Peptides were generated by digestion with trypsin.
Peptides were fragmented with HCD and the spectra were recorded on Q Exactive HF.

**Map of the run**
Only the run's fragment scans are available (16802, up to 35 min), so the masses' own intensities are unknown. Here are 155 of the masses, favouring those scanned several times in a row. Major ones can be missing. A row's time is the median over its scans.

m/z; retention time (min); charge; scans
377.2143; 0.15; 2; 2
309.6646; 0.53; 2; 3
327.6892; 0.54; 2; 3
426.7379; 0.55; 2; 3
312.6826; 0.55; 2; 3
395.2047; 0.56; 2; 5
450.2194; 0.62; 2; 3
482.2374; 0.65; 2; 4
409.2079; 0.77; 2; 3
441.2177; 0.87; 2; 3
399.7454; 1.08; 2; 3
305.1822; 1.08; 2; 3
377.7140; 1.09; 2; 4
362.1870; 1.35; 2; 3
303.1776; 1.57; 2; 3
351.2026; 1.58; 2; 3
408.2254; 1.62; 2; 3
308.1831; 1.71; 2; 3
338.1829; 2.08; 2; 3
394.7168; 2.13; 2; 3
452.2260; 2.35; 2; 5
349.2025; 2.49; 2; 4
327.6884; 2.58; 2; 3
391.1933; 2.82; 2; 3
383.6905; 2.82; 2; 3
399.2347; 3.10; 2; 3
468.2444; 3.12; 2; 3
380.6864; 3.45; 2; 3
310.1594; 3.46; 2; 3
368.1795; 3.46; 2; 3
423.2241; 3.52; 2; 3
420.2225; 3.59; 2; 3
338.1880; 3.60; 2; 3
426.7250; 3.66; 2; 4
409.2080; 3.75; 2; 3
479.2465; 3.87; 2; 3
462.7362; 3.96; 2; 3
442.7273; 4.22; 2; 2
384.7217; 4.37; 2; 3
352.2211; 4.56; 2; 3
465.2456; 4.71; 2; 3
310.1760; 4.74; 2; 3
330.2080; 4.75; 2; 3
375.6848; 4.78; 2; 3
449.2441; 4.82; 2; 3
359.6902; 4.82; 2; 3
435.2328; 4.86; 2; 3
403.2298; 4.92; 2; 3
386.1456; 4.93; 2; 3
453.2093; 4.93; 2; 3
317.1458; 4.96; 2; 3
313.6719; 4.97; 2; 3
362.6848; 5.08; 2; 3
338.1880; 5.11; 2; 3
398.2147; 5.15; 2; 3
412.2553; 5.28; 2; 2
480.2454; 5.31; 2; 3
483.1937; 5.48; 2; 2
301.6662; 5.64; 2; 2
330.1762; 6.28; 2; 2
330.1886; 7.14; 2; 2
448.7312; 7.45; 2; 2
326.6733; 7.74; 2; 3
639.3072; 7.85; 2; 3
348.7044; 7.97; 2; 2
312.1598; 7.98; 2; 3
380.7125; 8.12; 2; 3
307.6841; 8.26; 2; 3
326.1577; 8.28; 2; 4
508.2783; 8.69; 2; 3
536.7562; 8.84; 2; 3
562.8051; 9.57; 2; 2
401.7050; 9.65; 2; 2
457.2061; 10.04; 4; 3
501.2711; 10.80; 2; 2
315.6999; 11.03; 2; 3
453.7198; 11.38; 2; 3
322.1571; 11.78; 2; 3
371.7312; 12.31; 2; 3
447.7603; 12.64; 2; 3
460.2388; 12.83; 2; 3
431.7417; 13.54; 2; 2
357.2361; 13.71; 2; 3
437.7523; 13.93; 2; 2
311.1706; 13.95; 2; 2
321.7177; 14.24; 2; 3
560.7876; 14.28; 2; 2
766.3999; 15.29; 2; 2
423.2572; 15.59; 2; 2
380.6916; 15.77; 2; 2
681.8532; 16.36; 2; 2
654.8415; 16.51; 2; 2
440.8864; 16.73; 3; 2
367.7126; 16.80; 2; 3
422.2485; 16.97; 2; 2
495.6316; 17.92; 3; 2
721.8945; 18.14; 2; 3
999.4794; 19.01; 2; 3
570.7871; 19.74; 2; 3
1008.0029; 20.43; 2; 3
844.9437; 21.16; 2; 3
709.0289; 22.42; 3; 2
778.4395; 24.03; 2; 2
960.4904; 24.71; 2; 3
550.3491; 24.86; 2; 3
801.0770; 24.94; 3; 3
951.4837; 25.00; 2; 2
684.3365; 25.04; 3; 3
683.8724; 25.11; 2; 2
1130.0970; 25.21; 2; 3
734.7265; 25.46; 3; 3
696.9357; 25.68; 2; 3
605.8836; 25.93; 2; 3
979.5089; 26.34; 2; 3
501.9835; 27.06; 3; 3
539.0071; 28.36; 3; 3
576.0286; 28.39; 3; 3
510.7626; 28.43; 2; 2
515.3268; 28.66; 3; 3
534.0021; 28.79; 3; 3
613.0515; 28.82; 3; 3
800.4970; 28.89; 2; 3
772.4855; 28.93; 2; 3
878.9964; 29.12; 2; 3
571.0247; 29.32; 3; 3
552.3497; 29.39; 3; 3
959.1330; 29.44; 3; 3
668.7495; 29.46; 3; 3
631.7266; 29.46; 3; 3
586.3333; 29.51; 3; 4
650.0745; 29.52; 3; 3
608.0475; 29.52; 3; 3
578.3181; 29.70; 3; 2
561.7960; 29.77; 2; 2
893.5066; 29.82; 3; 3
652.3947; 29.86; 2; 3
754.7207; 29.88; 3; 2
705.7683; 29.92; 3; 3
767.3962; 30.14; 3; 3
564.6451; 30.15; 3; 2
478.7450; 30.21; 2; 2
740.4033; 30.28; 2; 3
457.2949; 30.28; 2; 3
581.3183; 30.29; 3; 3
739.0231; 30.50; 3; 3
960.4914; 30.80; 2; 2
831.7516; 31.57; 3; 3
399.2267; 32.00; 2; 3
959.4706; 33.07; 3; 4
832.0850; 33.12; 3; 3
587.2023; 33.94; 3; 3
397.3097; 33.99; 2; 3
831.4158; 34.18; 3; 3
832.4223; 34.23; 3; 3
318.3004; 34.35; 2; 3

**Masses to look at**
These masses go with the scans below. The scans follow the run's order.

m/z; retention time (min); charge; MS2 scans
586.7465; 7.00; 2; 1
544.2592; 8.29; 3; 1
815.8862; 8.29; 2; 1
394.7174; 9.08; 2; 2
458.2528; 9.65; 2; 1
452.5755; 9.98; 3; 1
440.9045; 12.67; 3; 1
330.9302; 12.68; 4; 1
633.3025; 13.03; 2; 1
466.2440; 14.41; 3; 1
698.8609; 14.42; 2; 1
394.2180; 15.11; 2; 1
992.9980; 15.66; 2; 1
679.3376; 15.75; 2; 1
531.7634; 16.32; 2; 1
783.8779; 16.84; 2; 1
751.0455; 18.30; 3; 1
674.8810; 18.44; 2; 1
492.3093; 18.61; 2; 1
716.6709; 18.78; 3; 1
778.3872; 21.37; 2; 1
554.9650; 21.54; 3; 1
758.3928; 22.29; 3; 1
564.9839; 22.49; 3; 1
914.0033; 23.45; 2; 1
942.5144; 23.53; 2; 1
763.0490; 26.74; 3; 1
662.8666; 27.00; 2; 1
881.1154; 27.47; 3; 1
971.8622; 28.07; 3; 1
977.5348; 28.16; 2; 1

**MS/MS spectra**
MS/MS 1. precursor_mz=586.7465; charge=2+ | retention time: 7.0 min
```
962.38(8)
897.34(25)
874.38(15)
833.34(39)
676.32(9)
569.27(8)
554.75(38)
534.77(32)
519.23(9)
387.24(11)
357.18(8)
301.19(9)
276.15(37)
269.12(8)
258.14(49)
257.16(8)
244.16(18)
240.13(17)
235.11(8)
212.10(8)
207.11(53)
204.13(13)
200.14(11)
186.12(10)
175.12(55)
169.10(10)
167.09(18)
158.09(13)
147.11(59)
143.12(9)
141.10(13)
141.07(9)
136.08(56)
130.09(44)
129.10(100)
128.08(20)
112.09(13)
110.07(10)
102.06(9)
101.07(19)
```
Possible peptides:
1. AYM[Oxidation]DREDEK [confident]
Annotated peaks: 147.11 is y1+ | 276.15 is y2+ | 676.32 is y5+ | 235.11 is b2+ | 897.34 is b7+ | 129.10 is y1-H2O+ | 130.09 is y1-NH3+ | 258.14 is y2-H2O+ | 874.38 is y7-CH4SO+ | 833.34 is b7-CH4SO+ | 962.38 is b8-CH4SO+ | 207.11 is a2+ | 554.75 is prec-CH4SO++ | 102.06 is imm E | 112.09 is imm R-NH3 | 136.08 is imm Y

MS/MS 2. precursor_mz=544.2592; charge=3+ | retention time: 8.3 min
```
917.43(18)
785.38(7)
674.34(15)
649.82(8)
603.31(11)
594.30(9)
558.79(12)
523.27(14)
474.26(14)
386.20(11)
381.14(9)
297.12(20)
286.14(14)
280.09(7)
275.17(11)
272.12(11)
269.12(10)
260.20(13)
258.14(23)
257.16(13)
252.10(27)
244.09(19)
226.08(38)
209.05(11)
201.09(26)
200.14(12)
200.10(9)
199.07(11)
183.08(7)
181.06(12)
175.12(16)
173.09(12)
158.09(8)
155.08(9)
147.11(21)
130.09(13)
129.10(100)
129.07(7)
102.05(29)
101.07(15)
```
Possible peptides:
1. ENAEAAKDQAEAQQK [confident]
Annotated peaks: 147.11 is y1+ | 275.17 is y2+ | 474.26 is y4+ | 603.31 is y5+ | 674.34 is y6+ | 917.43 is y8+ | 523.27 is y9++ | 558.79 is y10++ | 594.30 is y11++ | 244.09 is b2+ | 129.10 is y1-H2O+ | 130.09 is y1-NH3+ | 257.16 is y2-H2O+ | 258.14 is y2-NH3+ | 386.20 is y3-NH3+ | 785.38 is y7-NH3+ | 649.82 is y12-H2O++ | 226.08 is b2-H2O+ | 297.12 is b3-H2O+ | 102.05 is a1+ | 173.09 is int AE-CO | 183.08 is int AE-H2O | 200.10 is int QA | 200.14 is int AK | 201.09 is int AE | 272.12 is int AEA | 101.07 is imm Q

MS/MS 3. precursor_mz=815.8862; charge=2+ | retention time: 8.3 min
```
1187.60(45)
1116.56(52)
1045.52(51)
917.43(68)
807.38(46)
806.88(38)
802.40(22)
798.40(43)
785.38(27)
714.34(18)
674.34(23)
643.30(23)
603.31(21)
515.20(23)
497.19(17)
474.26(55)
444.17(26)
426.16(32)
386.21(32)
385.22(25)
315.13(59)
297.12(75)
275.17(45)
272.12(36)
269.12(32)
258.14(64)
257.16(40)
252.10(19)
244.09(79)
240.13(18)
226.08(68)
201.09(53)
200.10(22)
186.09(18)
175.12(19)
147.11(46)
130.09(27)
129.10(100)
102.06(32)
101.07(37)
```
Same neutral mass as scan 2, at another charge and at about the same time. Recurring here: that scan's b2+, y1+, y2+, y4+, y5+, y6+ and y8+.
Possible peptides:
1. ENAEAAKDQAEAQQK [confident]
Annotated peaks: 147.11 is y1+ | 275.17 is y2+ | 474.26 is y4+ | 603.31 is y5+ | 674.34 is y6+ | 802.40 is y7+ | 917.43 is y8+ | 1045.52 is y9+ | 1116.56 is y10+ | 1187.60 is y11+ | 244.09 is b2+ | 315.13 is b3+ | 444.17 is b4+ | 515.20 is b5+ | 714.34 is b7+ | 129.10 is y1-H2O+ | 130.09 is y1-NH3+ | 257.16 is y2-H2O+ | 258.14 is y2-NH3+ | 385.22 is y3-H2O+ | 386.21 is y3-NH3+ | 785.38 is y7-NH3+ | 226.08 is b2-H2O+ | 297.12 is b3-H2O+ | 426.16 is b4-H2O+ | 102.06 is a1+ | 806.88 is prec-H2O++ | 807.38 is prec-NH3++ | 186.09 is int NA | 200.10 is int QA | 201.09 is int AE | 272.12 is int AEA | 101.07 is imm Q

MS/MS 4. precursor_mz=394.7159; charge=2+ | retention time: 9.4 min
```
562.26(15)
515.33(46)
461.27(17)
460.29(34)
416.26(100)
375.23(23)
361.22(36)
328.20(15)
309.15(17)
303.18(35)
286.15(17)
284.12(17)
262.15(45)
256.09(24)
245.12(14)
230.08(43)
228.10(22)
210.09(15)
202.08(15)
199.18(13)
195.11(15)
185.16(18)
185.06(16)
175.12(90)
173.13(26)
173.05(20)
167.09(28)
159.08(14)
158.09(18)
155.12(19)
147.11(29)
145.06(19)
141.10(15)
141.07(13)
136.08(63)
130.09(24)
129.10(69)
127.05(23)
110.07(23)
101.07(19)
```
Possible peptides:
1. DGTVIQR [confident]
Annotated peaks: 175.12 is y1+ | 303.18 is y2+ | 416.26 is y3+ | 515.33 is y4+ | 173.05 is b2+ | 158.09 is y1-NH3+ | 286.15 is y2-NH3+ | 328.20 is y6-H2O++ | 256.09 is b3-H2O+ | 145.06 is a2+ | 101.07 is imm Q

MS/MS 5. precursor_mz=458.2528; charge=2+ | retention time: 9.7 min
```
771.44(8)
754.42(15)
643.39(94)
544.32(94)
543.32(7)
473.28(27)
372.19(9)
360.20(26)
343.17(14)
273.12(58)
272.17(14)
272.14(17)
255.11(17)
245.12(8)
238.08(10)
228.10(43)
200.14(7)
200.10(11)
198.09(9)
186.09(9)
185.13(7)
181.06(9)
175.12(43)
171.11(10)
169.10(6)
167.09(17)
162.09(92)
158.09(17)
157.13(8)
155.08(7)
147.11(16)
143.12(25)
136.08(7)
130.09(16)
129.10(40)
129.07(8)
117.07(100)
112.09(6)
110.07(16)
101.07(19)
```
Possible peptides:
1. [Carbamidomethyl]-SQVAIANR [fairly confident]
Annotated peaks: 175.12 is y1+ | 360.20 is y3+ | 473.28 is y4+ | 544.32 is y5+ | 643.39 is y6+ | 771.44 is y7+ | 273.12 is b2+ | 372.19 is b3+ | 158.09 is y1-NH3+ | 272.14 is y2-NH3+ | 343.17 is y3-NH3+ | 754.42 is y7-NH3+ | 255.11 is b2-H2O+ | 117.07 is a1+ | 245.12 is a2+ | 143.12 is int VA-CO | 157.13 is int AI-CO | 171.11 is int VA | 185.13 is int AI | 186.09 is int AN | 101.07 is imm Q | 112.09 is imm R-NH3

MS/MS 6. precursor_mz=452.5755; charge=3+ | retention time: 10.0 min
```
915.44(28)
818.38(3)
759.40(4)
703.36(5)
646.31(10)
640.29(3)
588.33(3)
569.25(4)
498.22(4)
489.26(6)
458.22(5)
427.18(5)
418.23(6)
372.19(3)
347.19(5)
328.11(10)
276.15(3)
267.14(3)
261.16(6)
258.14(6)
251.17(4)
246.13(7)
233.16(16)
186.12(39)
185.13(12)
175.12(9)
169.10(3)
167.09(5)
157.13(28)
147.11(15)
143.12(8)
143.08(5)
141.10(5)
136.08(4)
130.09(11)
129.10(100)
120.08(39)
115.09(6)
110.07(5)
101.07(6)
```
Possible peptides:
1. LAAGKPDDVAAAEK [confident]
Annotated peaks: 147.11 is y1+ | 276.15 is y2+ | 347.19 is y3+ | 418.23 is y4+ | 489.26 is y5+ | 588.33 is y6+ | 703.36 is y7+ | 818.38 is y8+ | 915.44 is y9+ | 458.22 is y9++ | 185.13 is b2+ | 129.10 is y1-H2O+ | 130.09 is y1-NH3+ | 258.14 is y2-H2O+ | 261.16 is b6-NH3++ | 157.13 is a2+ | 328.11 is int PDD | 427.18 is int PDDV | 498.22 is int PDDVA | 569.25 is int PDDVAA

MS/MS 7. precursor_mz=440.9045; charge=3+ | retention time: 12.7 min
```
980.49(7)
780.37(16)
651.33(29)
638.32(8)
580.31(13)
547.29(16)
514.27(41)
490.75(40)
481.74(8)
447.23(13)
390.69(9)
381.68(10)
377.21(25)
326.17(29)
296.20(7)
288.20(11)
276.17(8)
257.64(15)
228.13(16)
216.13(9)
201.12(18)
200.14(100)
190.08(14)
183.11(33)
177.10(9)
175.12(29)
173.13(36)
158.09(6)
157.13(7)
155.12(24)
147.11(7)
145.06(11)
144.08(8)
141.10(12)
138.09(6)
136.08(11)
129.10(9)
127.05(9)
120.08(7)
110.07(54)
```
Possible peptides:
1. NLLSLEHHTTR [confident]
Annotated peaks: 175.12 is y1+ | 276.17 is y2+ | 377.21 is y3+ | 514.27 is y4+ | 257.64 is y4++ | 651.33 is y5+ | 326.17 is y5++ | 780.37 is y6+ | 390.69 is y6++ | 447.23 is y7++ | 980.49 is y8+ | 490.75 is y8++ | 547.29 is y9++ | 228.13 is b2+ | 158.09 is y1-NH3+ | 381.68 is y6-H2O++ | 481.74 is y8-H2O++ | 200.14 is a2+ | 173.13 is int LS-CO | 183.11 is int LS-H2O | 201.12 is int LS | 110.07 is imm H

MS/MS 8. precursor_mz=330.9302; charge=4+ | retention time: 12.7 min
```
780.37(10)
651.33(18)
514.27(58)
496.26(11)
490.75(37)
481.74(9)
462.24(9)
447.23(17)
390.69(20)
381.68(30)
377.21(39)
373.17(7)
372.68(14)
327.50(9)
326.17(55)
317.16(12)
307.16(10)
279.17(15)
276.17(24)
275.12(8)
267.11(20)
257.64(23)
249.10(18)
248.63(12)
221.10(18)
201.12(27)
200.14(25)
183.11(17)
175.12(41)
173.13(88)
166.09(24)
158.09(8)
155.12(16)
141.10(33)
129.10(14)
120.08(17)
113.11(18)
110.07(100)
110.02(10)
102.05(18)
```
The same neutral mass as scan 7, at another charge and at about the same time. The peaks in common include scan 7's y4+, y4++, y5+, y5++, y6+, y6++, y7++ and y8++.
Possible peptides:
1. NLLSLEHHTTR [confident]
Annotated peaks: 175.12 is y1+ | 276.17 is y2+ | 377.21 is y3+ | 514.27 is y4+ | 257.64 is y4++ | 651.33 is y5+ | 326.17 is y5++ | 780.37 is y6+ | 390.69 is y6++ | 447.23 is y7++ | 490.75 is y8++ | 327.50 is y8+++ | 158.09 is y1-NH3+ | 496.26 is y4-H2O+ | 248.63 is y4-H2O++ | 317.16 is y5-H2O++ | 381.68 is y6-H2O++ | 481.74 is y8-H2O++ | 200.14 is a2+ | 173.13 is int LS-CO | 183.11 is int LS-H2O | 201.12 is int LS | 249.10 is int EH-H2O | 267.11 is int EH | 275.12 is int HH | 102.05 is imm E | 110.07 is imm H

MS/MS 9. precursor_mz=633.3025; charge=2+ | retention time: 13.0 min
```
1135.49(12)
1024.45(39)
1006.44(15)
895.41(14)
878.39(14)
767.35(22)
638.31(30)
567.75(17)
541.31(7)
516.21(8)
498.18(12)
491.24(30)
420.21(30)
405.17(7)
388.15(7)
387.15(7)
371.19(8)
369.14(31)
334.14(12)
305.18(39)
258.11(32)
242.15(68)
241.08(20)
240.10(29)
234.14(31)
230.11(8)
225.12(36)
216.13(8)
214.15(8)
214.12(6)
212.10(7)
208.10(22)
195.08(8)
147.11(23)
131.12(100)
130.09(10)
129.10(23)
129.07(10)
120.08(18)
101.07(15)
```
Possible peptides:
1. LQEQEFADASK [confident]
Annotated peaks: 147.11 is y1+ | 234.14 is y2+ | 305.18 is y3+ | 420.21 is y4+ | 491.24 is y5+ | 638.31 is y6+ | 767.35 is y7+ | 895.41 is y8+ | 1024.45 is y9+ | 242.15 is b2+ | 371.19 is b3+ | 129.10 is y1-H2O+ | 130.09 is y1-NH3+ | 216.13 is y2-H2O+ | 878.39 is y8-NH3+ | 1006.44 is y9-H2O+ | 1135.49 is y10-NH3+ | 567.75 is y10-H2O++ | 225.12 is b2-NH3+ | 214.15 is a2+ | 230.11 is int QE-CO | 240.10 is int QE-H2O | 258.11 is int QE | 334.14 is int FAD | 369.14 is int EQE-H2O | 387.15 is int EQE | 405.17 is int QEF | 101.07 is imm Q | 120.08 is imm F

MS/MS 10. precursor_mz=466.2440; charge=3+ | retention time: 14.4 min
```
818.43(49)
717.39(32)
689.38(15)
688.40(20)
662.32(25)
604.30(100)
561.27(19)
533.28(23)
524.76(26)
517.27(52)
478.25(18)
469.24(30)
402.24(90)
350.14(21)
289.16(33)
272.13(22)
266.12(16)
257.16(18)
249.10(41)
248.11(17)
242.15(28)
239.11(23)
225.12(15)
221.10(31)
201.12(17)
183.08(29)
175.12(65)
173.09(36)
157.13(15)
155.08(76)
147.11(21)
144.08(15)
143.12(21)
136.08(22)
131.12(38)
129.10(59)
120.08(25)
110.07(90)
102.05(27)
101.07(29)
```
Possible peptides:
1. EALQHTLSDLNR [confident]
Annotated peaks: 175.12 is y1+ | 289.16 is y2+ | 402.24 is y3+ | 517.27 is y4+ | 604.30 is y5+ | 717.39 is y6+ | 818.43 is y7+ | 478.25 is y8++ | 272.13 is y2-NH3+ | 469.24 is y8-H2O++ | 533.28 is y9-H2O++ | 183.08 is b2-H2O+ | 561.27 is b5-H2O+ | 662.32 is b6-H2O+ | 102.05 is a1+ | 173.09 is a2+ | 201.12 is int LS | 221.10 is int HT-H2O | 239.11 is int HT | 242.15 is int LQ | 266.12 is int QH | 101.07 is imm Q | 110.07 is imm H

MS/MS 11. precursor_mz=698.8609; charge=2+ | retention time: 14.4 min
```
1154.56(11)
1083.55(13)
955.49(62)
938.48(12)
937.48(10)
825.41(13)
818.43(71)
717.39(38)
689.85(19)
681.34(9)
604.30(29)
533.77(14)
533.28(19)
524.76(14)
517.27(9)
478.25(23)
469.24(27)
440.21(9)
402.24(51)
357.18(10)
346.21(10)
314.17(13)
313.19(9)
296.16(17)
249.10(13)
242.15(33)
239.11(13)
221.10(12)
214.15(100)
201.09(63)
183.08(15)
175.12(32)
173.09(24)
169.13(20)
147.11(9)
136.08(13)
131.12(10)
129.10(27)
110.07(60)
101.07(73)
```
The same neutral mass as scan 10, in a different charge state and at about the same time. The peaks in common include scan 10's y1+, y3+, y4+, y5+, y6+, y7+ and y8++.
Possible peptides:
1. EALQHTLSDLNR [confident]
Annotated peaks: 175.12 is y1+ | 402.24 is y3+ | 517.27 is y4+ | 604.30 is y5+ | 717.39 is y6+ | 818.43 is y7+ | 955.49 is y8+ | 478.25 is y8++ | 1083.55 is y9+ | 201.09 is b2+ | 314.17 is b3+ | 937.48 is y8-H2O+ | 469.24 is y8-H2O++ | 533.28 is y9-H2O++ | 533.77 is y9-NH3++ | 183.08 is b2-H2O+ | 296.16 is b3-H2O+ | 173.09 is a2+ | 689.85 is prec-H2O++ | 214.15 is int LQ-CO | 221.10 is int HT-H2O | 239.11 is int HT | 242.15 is int LQ | 313.19 is int ALQ | 101.07 is imm Q | 110.07 is imm H | 938.48 is y8-H2O+ isotope

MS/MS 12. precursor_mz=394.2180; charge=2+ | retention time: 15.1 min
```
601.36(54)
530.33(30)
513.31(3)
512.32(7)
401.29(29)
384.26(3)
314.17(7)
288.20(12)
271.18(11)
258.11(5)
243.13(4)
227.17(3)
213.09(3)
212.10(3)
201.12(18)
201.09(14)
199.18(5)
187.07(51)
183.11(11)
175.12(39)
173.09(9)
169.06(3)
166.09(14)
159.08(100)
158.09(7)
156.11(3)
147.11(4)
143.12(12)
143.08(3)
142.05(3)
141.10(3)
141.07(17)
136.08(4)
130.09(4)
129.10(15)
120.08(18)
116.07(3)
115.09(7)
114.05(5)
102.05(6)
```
Possible peptides:
1. DAAELLR [fairly confident]
Annotated peaks: 175.12 is y1+ | 288.20 is y2+ | 401.29 is y3+ | 530.33 is y4+ | 601.36 is y5+ | 187.07 is b2+ | 258.11 is b3+ | 158.09 is y1-NH3+ | 271.18 is y2-NH3+ | 384.26 is y3-NH3+ | 512.32 is y4-H2O+ | 169.06 is b2-H2O+ | 159.08 is a2+ | 115.09 is int AA-CO | 143.08 is int AA | 173.09 is int AE-CO | 199.18 is int LL-CO | 201.09 is int AE | 227.17 is int LL | 243.13 is int EL | 314.17 is int AEL | 102.05 is imm E

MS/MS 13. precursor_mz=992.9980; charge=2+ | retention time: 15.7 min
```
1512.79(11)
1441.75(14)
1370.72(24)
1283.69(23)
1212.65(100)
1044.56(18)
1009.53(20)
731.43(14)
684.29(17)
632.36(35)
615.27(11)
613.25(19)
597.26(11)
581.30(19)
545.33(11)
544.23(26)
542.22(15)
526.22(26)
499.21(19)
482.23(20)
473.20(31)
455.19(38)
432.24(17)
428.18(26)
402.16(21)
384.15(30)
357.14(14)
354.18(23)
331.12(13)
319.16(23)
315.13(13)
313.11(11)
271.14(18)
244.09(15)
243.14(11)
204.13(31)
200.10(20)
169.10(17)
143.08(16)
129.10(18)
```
Possible peptides:
1. AASDGAAASAPAGQQVSLLDGK [fairly confident]
Annotated peaks: 204.13 is y2+ | 319.16 is y3+ | 432.24 is y4+ | 545.33 is y5+ | 632.36 is y6+ | 731.43 is y7+ | 1044.56 is y10+ | 1212.65 is y12+ | 1283.69 is y13+ | 1370.72 is y14+ | 1441.75 is y15+ | 1512.79 is y16+ | 143.08 is b2+ | 402.16 is b5+ | 473.20 is b6+ | 544.23 is b7+ | 615.27 is b8+ | 129.10 is y1-H2O+ | 384.15 is b5-H2O+ | 455.19 is b6-H2O+ | 526.22 is b7-H2O+ | 597.26 is b8-H2O+ | 684.29 is b9-H2O+ | 169.10 is int AP | 200.10 is int GAA | 244.09 is int DGA | 271.14 is int GAAA | 315.13 is int DGAA | 331.12 is int ASDG | 354.18 is int PAGQ | 482.23 is int PAGQQ | 581.30 is int PAGQQV

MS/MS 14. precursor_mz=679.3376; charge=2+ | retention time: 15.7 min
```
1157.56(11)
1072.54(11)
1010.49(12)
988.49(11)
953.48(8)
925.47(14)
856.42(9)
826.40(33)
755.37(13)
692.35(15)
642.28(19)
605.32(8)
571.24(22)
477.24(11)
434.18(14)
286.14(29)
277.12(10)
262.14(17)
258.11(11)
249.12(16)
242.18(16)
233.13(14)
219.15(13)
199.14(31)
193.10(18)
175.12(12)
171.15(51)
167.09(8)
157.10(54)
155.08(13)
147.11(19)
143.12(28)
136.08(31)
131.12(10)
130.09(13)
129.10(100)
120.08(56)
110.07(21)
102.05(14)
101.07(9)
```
Possible peptides:
1. GVEFVALAHGDDK [confident]
Annotated peaks: 147.11 is y1+ | 262.14 is y2+ | 434.18 is y4+ | 571.24 is y5+ | 642.28 is y6+ | 755.37 is y7+ | 826.40 is y8+ | 925.47 is y9+ | 1072.54 is y10+ | 157.10 is b2+ | 286.14 is b3+ | 130.09 is y1-NH3+ | 129.10 is a2+ | 249.12 is int EF-CO | 277.12 is int EF | 102.05 is imm E | 110.07 is imm H | 120.08 is imm F

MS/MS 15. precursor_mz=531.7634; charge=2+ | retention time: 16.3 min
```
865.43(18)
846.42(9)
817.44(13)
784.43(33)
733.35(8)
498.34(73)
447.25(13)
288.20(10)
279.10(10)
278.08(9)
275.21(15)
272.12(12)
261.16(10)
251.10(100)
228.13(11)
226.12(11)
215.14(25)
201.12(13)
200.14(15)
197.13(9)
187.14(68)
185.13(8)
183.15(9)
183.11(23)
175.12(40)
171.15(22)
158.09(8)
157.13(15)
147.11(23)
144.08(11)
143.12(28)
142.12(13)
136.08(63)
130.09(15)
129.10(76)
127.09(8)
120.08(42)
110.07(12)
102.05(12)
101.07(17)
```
Possible peptides:
1. DYGNDPLLR [fairly confident]
Annotated peaks: 175.12 is y1+ | 288.20 is y2+ | 498.34 is y4+ | 784.43 is y7+ | 279.10 is b2+ | 158.09 is y1-NH3+ | 251.10 is a2+ | 136.08 is imm Y

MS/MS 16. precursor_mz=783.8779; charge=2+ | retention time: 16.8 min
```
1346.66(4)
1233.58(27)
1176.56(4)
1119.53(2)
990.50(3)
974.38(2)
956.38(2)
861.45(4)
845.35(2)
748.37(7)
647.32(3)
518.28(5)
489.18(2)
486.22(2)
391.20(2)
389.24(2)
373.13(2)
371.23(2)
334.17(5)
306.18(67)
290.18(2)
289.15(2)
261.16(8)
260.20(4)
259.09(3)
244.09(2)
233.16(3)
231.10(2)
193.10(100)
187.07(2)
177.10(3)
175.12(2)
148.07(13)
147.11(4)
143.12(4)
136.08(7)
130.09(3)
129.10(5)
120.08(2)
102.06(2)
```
Possible peptides:
1. [Carbamidomethyl]-YLGGEELTEEEIK [fairly confident]
Annotated peaks: 147.11 is y1+ | 260.20 is y2+ | 389.24 is y3+ | 518.28 is y4+ | 647.32 is y5+ | 748.37 is y6+ | 861.45 is y7+ | 990.50 is y8+ | 1176.56 is y10+ | 1233.58 is y11+ | 1346.66 is y12+ | 334.17 is b2+ | 391.20 is b3+ | 129.10 is y1-H2O+ | 130.09 is y1-NH3+ | 371.23 is y3-H2O+ | 193.10 is a1+ | 306.18 is a2+ | 187.07 is int GE | 231.10 is int TE | 244.09 is int GGE | 259.09 is int EE | 373.13 is int GGEE | 489.18 is int TEEE | 102.06 is imm E | 136.08 is imm Y

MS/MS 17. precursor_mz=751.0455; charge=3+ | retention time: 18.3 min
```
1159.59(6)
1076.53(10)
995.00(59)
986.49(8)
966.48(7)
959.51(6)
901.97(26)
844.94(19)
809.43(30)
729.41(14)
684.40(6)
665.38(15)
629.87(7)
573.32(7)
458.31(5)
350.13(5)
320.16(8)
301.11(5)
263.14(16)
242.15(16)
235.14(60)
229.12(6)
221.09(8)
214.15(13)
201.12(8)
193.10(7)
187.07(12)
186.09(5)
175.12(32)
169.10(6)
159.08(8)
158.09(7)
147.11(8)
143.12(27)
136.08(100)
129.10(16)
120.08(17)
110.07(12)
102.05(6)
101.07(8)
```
Possible peptides:
1. VYGENAC[Carbamidomethyl]QALFASRPEAIVR [confident]
Annotated peaks: 175.12 is y1+ | 458.31 is y4+ | 684.40 is y6+ | 573.32 is y10++ | 629.87 is y11++ | 665.38 is y12++ | 729.41 is y13++ | 809.43 is y14++ | 844.94 is y15++ | 901.97 is y16++ | 966.48 is y17++ | 995.00 is y18++ | 1076.53 is y19++ | 263.14 is b2+ | 320.16 is b3+ | 158.09 is y1-NH3+ | 986.49 is y18-NH3++ | 235.14 is a2+ | 159.08 is int AS | 186.09 is int NA | 187.07 is int GE | 193.10 is int YG-CO | 221.09 is int YG | 301.11 is int GEN | 350.13 is int YGE | 101.07 is imm Q | 102.05 is imm E | 120.08 is imm F | 136.08 is imm Y

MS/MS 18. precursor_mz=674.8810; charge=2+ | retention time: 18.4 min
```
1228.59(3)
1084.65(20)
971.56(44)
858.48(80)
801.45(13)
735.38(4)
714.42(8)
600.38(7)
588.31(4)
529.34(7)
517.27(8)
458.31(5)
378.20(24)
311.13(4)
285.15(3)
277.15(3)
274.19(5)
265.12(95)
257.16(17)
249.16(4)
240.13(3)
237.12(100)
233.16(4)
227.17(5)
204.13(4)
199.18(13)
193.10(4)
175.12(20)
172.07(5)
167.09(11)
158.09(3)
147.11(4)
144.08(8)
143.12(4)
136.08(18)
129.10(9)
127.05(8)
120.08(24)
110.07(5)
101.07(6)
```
Possible peptides:
1. TYLLGSNAAAIVR [confident]
Annotated peaks: 175.12 is y1+ | 274.19 is y2+ | 458.31 is y4+ | 529.34 is y5+ | 600.38 is y6+ | 714.42 is y7+ | 801.45 is y8+ | 858.48 is y9+ | 971.56 is y10+ | 1084.65 is y11+ | 265.12 is b2+ | 378.20 is b3+ | 158.09 is y1-NH3+ | 257.16 is y2-NH3+ | 237.12 is a2+ | 199.18 is int LL-CO | 227.17 is int LL | 249.16 is int YL-CO | 277.15 is int YL | 136.08 is imm Y

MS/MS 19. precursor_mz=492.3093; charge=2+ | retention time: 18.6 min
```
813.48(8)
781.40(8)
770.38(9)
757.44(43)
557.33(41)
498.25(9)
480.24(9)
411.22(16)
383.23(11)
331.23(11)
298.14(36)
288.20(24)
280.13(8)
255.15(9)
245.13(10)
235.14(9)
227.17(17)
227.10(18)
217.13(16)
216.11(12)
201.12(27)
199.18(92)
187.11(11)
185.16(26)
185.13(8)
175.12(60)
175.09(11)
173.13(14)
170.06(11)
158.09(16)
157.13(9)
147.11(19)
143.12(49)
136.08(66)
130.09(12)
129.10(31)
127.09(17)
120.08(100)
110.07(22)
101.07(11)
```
Possible peptides:
1. LISLPEAIK [fairly confident]
Annotated peaks: 147.11 is y1+ | 331.23 is y3+ | 557.33 is y5+ | 757.44 is y7+ | 227.17 is b2+ | 129.10 is y1-H2O+ | 130.09 is y1-NH3+ | 199.18 is a2+ | 280.13 is int PEA-H2O | 298.14 is int PEA | 411.22 is int LPEA

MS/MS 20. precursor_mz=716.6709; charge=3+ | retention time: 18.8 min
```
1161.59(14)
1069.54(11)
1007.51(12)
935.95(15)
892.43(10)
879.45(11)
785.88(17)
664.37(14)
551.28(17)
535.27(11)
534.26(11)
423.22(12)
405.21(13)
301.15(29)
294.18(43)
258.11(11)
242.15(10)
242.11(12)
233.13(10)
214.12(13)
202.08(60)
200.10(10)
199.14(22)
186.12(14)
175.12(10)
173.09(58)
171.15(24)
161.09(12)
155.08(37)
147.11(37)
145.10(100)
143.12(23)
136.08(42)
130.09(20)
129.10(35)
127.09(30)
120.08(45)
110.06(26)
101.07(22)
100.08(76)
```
Possible peptides: no reliable match

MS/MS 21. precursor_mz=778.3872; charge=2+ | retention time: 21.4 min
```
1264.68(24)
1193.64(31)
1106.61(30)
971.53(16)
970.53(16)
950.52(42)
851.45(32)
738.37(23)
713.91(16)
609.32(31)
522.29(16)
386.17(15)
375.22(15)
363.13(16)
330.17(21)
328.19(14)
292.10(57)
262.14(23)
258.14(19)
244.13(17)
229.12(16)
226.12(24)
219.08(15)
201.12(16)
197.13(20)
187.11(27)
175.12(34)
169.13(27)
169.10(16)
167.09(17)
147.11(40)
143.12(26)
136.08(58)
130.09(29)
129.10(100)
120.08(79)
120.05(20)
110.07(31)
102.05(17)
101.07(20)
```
Possible peptides:
1. SGM[Oxidation]ASGVVIESFLDK [confident]
Annotated peaks: 147.11 is y1+ | 262.14 is y2+ | 375.22 is y3+ | 522.29 is y4+ | 609.32 is y5+ | 738.37 is y6+ | 851.45 is y7+ | 950.52 is y8+ | 1106.61 is y10+ | 1193.64 is y11+ | 1264.68 is y12+ | 292.10 is b3+ | 363.13 is b4+ | 129.10 is y1-H2O+ | 130.09 is y1-NH3+ | 244.13 is y2-H2O+ | 386.17 is b5-CH4SO+ | 201.12 is int LD-CO | 219.08 is int M[Oxidation]A | 229.12 is int LD | 330.17 is int IES | 102.05 is imm E | 120.08 is imm F

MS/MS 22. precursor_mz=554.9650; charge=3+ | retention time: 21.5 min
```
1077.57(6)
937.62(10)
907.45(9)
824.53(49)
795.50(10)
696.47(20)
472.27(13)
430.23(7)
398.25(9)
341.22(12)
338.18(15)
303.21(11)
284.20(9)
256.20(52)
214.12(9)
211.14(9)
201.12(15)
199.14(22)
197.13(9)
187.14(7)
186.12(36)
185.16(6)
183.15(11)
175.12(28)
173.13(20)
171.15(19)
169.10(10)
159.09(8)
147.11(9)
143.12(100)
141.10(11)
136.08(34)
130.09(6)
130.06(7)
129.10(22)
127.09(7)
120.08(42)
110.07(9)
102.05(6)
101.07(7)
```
Possible peptides:
1. NVSLTAGIDNLFDKR [fairly confident]
Annotated peaks: 175.12 is y1+ | 303.21 is y2+ | 907.45 is y7+ | 1077.57 is y9+ | 214.12 is b2+ | 186.12 is a2+ | 120.08 is imm F

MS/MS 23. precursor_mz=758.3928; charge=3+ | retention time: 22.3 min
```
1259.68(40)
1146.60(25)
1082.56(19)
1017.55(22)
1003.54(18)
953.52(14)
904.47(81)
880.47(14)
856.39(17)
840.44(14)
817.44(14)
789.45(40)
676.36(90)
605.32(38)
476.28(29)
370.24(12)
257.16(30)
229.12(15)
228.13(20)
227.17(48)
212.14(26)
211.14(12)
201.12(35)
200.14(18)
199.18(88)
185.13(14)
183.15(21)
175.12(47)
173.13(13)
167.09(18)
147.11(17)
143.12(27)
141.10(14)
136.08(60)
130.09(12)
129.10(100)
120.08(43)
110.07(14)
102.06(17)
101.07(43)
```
Possible peptides:
1. LLAQGH[Carbamidomethyl]YLESTVDIAESTLR [leaning]
Annotated peaks: 175.12 is y1+ | 476.28 is y4+ | 605.32 is y5+ | 676.36 is y6+ | 789.45 is y7+ | 904.47 is y8+ | 1003.54 is y9+ | 227.17 is b2+ | 840.44 is b7+ | 953.52 is b8+ | 1082.56 is b9+ | 199.18 is a2+ | 173.13 is int TV-CO | 185.13 is int LA | 201.12 is int TV | 229.12 is int DI | 101.07 is imm Q | 102.06 is imm E | 110.07 is imm H | 136.08 is imm Y

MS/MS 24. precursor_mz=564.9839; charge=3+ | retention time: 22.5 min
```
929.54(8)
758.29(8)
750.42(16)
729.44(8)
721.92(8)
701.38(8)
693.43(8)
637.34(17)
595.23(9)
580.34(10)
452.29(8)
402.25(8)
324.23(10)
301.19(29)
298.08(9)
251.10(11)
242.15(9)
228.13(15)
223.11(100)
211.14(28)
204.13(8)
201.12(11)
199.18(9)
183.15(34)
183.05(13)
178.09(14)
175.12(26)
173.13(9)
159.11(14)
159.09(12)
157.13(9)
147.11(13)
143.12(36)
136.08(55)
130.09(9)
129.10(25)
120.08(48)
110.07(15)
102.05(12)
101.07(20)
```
Possible peptides:
1. SYPLLQQLLAQHPGK [fairly confident]
Annotated peaks: 147.11 is y1+ | 204.13 is y2+ | 301.19 is y3+ | 637.34 is y6+ | 750.42 is y7+ | 721.92 is y13++ | 251.10 is b2+ | 129.10 is y1-H2O+ | 130.09 is y1-NH3+ | 223.11 is a2+ | 324.23 is int PLL | 452.29 is int PLLQ | 580.34 is int PLLQQ | 101.07 is imm Q | 110.07 is imm H | 136.08 is imm Y

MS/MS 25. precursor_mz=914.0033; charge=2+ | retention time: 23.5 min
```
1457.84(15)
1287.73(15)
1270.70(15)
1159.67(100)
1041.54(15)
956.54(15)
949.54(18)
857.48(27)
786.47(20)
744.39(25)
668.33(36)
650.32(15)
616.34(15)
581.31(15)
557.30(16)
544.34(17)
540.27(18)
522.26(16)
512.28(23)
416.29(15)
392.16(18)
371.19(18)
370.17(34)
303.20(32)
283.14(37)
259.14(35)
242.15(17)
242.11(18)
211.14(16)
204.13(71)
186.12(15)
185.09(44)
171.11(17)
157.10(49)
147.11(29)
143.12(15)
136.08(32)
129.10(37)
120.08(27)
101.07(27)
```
Possible peptides:
1. SPGQGLQPLYLEQLVGK [confident]
Annotated peaks: 147.11 is y1+ | 204.13 is y2+ | 303.20 is y3+ | 416.29 is y4+ | 544.34 is y5+ | 786.47 is y7+ | 949.54 is y8+ | 1159.67 is y10+ | 1287.73 is y11+ | 1457.84 is y13+ | 185.09 is b2+ | 242.11 is b3+ | 370.17 is b4+ | 540.27 is b6+ | 668.33 is b7+ | 1041.54 is b10+ | 129.10 is y1-H2O+ | 186.12 is y2-H2O+ | 1270.70 is y11-NH3+ | 522.26 is b6-H2O+ | 650.32 is b7-H2O+ | 157.10 is a2+ | 512.28 is a6+ | 143.12 is int GL-CO | 171.11 is int GL | 211.14 is int PL | 242.15 is int LQ | 283.14 is int PGQ | 371.19 is int LEQ | 616.34 is int PLYLE | 744.39 is int PLYLEQ | 101.07 is imm Q | 136.08 is imm Y

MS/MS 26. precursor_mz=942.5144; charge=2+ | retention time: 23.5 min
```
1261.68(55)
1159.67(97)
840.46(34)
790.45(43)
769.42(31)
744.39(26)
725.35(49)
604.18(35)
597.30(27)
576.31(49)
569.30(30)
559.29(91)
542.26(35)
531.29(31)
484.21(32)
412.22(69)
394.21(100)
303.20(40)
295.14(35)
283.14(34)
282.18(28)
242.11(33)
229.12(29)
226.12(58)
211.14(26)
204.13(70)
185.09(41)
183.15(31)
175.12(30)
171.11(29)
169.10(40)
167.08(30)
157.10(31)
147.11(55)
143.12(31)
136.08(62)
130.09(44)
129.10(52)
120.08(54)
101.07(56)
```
Possible peptides: no peptide assigned

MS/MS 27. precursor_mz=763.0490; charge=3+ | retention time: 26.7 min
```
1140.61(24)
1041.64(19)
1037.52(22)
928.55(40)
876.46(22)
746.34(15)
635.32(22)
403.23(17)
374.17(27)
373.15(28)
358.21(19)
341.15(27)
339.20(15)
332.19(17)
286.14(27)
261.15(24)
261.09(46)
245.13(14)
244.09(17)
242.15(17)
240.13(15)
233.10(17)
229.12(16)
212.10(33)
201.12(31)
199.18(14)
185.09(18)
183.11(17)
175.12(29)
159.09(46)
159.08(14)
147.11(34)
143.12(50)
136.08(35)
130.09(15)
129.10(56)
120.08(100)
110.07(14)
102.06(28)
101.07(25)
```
Possible peptides:
1. EMLIADGIDPNELLQTMAANK [fairly confident]
Annotated peaks: 147.11 is y1+ | 261.15 is y2+ | 332.19 is y3+ | 403.23 is y4+ | 635.32 is y6+ | 876.46 is y8+ | 261.09 is b2+ | 374.17 is b3+ | 129.10 is y1-H2O+ | 130.09 is y1-NH3+ | 746.34 is y7-NH3+ | 102.06 is a1+ | 233.10 is a2+ | 244.09 is int ADG | 286.14 is int DGI | 341.15 is int PNE | 101.07 is imm Q

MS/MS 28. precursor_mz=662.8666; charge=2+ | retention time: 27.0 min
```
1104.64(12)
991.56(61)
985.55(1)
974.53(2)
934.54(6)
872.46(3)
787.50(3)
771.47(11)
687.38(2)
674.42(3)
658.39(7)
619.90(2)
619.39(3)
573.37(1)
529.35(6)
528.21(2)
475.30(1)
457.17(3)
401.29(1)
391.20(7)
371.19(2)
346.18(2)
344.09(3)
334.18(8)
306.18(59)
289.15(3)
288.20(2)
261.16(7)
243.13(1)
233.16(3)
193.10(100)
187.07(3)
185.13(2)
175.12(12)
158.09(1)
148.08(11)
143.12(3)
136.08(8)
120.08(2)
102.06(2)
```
Possible peptides:
1. [Carbamidomethyl]-YLGYLEQLLR [fairly confident]
Annotated peaks: 175.12 is y1+ | 288.20 is y2+ | 401.29 is y3+ | 529.35 is y4+ | 658.39 is y5+ | 771.47 is y6+ | 934.54 is y7+ | 991.56 is y8+ | 1104.64 is y9+ | 334.18 is b2+ | 391.20 is b3+ | 158.09 is y1-NH3+ | 974.53 is y8-NH3+ | 193.10 is a1+ | 306.18 is a2+ | 243.13 is int LE | 371.19 is int LEQ | 102.06 is imm E | 136.08 is imm Y

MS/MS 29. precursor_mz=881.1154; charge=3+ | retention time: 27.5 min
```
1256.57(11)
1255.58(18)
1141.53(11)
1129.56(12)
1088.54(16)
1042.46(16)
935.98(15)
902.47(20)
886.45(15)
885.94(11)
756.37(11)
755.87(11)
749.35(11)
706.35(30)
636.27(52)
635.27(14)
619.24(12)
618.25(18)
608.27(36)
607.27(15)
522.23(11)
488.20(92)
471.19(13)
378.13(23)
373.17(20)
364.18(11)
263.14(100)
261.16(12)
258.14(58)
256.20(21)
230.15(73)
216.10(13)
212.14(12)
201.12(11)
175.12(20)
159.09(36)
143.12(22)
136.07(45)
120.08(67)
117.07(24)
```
Possible peptides:
1. VSNTEQLVFIAALNVC[Carbamidomethyl]HELAQER [fairly confident]
Annotated peaks: 175.12 is y1+ | 1042.46 is y8+ | 1141.53 is y9+ | 1255.58 is y10+ | 755.87 is y13++ | 885.94 is y15++ | 364.18 is y6-H2O++ | 120.08 is imm F | 756.37 is y13++ isotope | 886.45 is y15++ isotope

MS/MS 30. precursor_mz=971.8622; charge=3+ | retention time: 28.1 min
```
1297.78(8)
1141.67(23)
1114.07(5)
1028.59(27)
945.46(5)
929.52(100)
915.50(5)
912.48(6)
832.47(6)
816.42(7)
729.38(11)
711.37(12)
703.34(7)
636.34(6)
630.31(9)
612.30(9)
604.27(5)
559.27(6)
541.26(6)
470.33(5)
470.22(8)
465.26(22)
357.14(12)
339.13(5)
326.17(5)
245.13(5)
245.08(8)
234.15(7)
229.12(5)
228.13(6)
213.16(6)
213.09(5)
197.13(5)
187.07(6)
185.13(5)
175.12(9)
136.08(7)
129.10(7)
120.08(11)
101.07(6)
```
Possible peptides:
1. DASTIAAVIVEPFSGSAGVIVPPVGYLQR [fairly confident]
Annotated peaks: 175.12 is y1+ | 636.34 is y5+ | 832.47 is y7+ | 929.52 is y8+ | 465.26 is y8++ | 1028.59 is y9+ | 1141.67 is y10+ | 187.07 is b2+ | 559.27 is b6+ | 630.31 is b7+ | 729.38 is b8+ | 357.14 is b4-H2O+ | 470.22 is b5-H2O+ | 541.26 is b6-H2O+ | 612.30 is b7-H2O+ | 711.37 is b8-H2O+ | 185.13 is int IA | 197.13 is int VP | 213.16 is int VI | 228.13 is int AGV | 229.12 is int VE | 245.13 is int PF | 326.17 is int VEP | 101.07 is imm Q | 120.08 is imm F | 136.08 is imm Y

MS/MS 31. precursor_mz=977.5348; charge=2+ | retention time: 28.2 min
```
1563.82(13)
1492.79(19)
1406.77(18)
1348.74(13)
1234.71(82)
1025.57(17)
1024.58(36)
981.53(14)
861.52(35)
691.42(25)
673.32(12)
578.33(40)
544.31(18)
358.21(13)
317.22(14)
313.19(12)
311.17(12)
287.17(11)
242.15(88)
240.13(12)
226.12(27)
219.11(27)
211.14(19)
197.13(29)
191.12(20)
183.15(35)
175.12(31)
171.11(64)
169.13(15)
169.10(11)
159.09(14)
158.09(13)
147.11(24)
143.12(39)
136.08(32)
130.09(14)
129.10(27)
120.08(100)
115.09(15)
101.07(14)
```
Possible peptides:
1. GLAFASGNPIYGLIFNGLK via the M+2 peak [confident]
Annotated peaks: 147.11 is y1+ | 317.22 is y3+ | 578.33 is y5+ | 691.42 is y6+ | 861.52 is y8+ | 1024.58 is y9+ | 1234.71 is y11+ | 1348.74 is y12+ | 1492.79 is y14+ | 171.11 is b2+ | 242.15 is b3+ | 129.10 is y1-H2O+ | 130.09 is y1-NH3+ | 143.12 is a2+ | 183.15 is int PI-CO | 191.12 is int AF-CO | 211.14 is int PI | 219.11 is int AF | 544.31 is int PIYGL | 120.08 is imm F | 136.08 is imm Y

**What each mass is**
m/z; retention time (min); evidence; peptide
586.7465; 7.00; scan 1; AYM[Oxidation]DREDEK
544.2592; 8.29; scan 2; ENAEAAKDQAEAQQK
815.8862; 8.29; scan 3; ENAEAAKDQAEAQQK
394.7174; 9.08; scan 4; DGTVIQR
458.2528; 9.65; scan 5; [Carbamidomethyl]-SQVAIANR
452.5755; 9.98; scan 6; LAAGKPDDVAAAEK
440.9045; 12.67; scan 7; NLLSLEHHTTR
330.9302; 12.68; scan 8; NLLSLEHHTTR
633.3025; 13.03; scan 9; LQEQEFADASK
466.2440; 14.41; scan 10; EALQHTLSDLNR
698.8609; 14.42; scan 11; EALQHTLSDLNR
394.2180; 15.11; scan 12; DAAELLR
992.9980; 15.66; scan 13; AASDGAAASAPAGQQVSLLDGK
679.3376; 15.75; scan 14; GVEFVALAHGDDK
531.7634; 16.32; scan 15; DYGNDPLLR
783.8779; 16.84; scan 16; [Carbamidomethyl]-YLGGEELTEEEIK
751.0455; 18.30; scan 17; VYGENAC[Carbamidomethyl]QALFASRPEAIVR
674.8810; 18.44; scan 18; TYLLGSNAAAIVR
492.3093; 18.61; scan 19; LISLPEAIK
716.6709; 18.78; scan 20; unknown
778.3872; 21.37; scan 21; SGM[Oxidation]ASGVVIESFLDK
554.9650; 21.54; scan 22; NVSLTAGIDNLFDKR
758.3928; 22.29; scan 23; LLAQGH[Carbamidomethyl]YLESTVDIAESTLR (uncertain)
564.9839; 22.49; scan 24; SYPLLQQLLAQHPGK
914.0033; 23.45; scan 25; SPGQGLQPLYLEQLVGK
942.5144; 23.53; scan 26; unknown
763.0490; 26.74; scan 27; EMLIADGIDPNELLQTMAANK
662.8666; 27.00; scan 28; [Carbamidomethyl]-YLGYLEQLLR
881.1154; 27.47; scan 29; VSNTEQLVFIAALNVC[Carbamidomethyl]HELAQER
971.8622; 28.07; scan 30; DASTIAAVIVEPFSGSAGVIVPPVGYLQR
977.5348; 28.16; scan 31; GLAFASGNPIYGLIFNGLK via the M+2 peak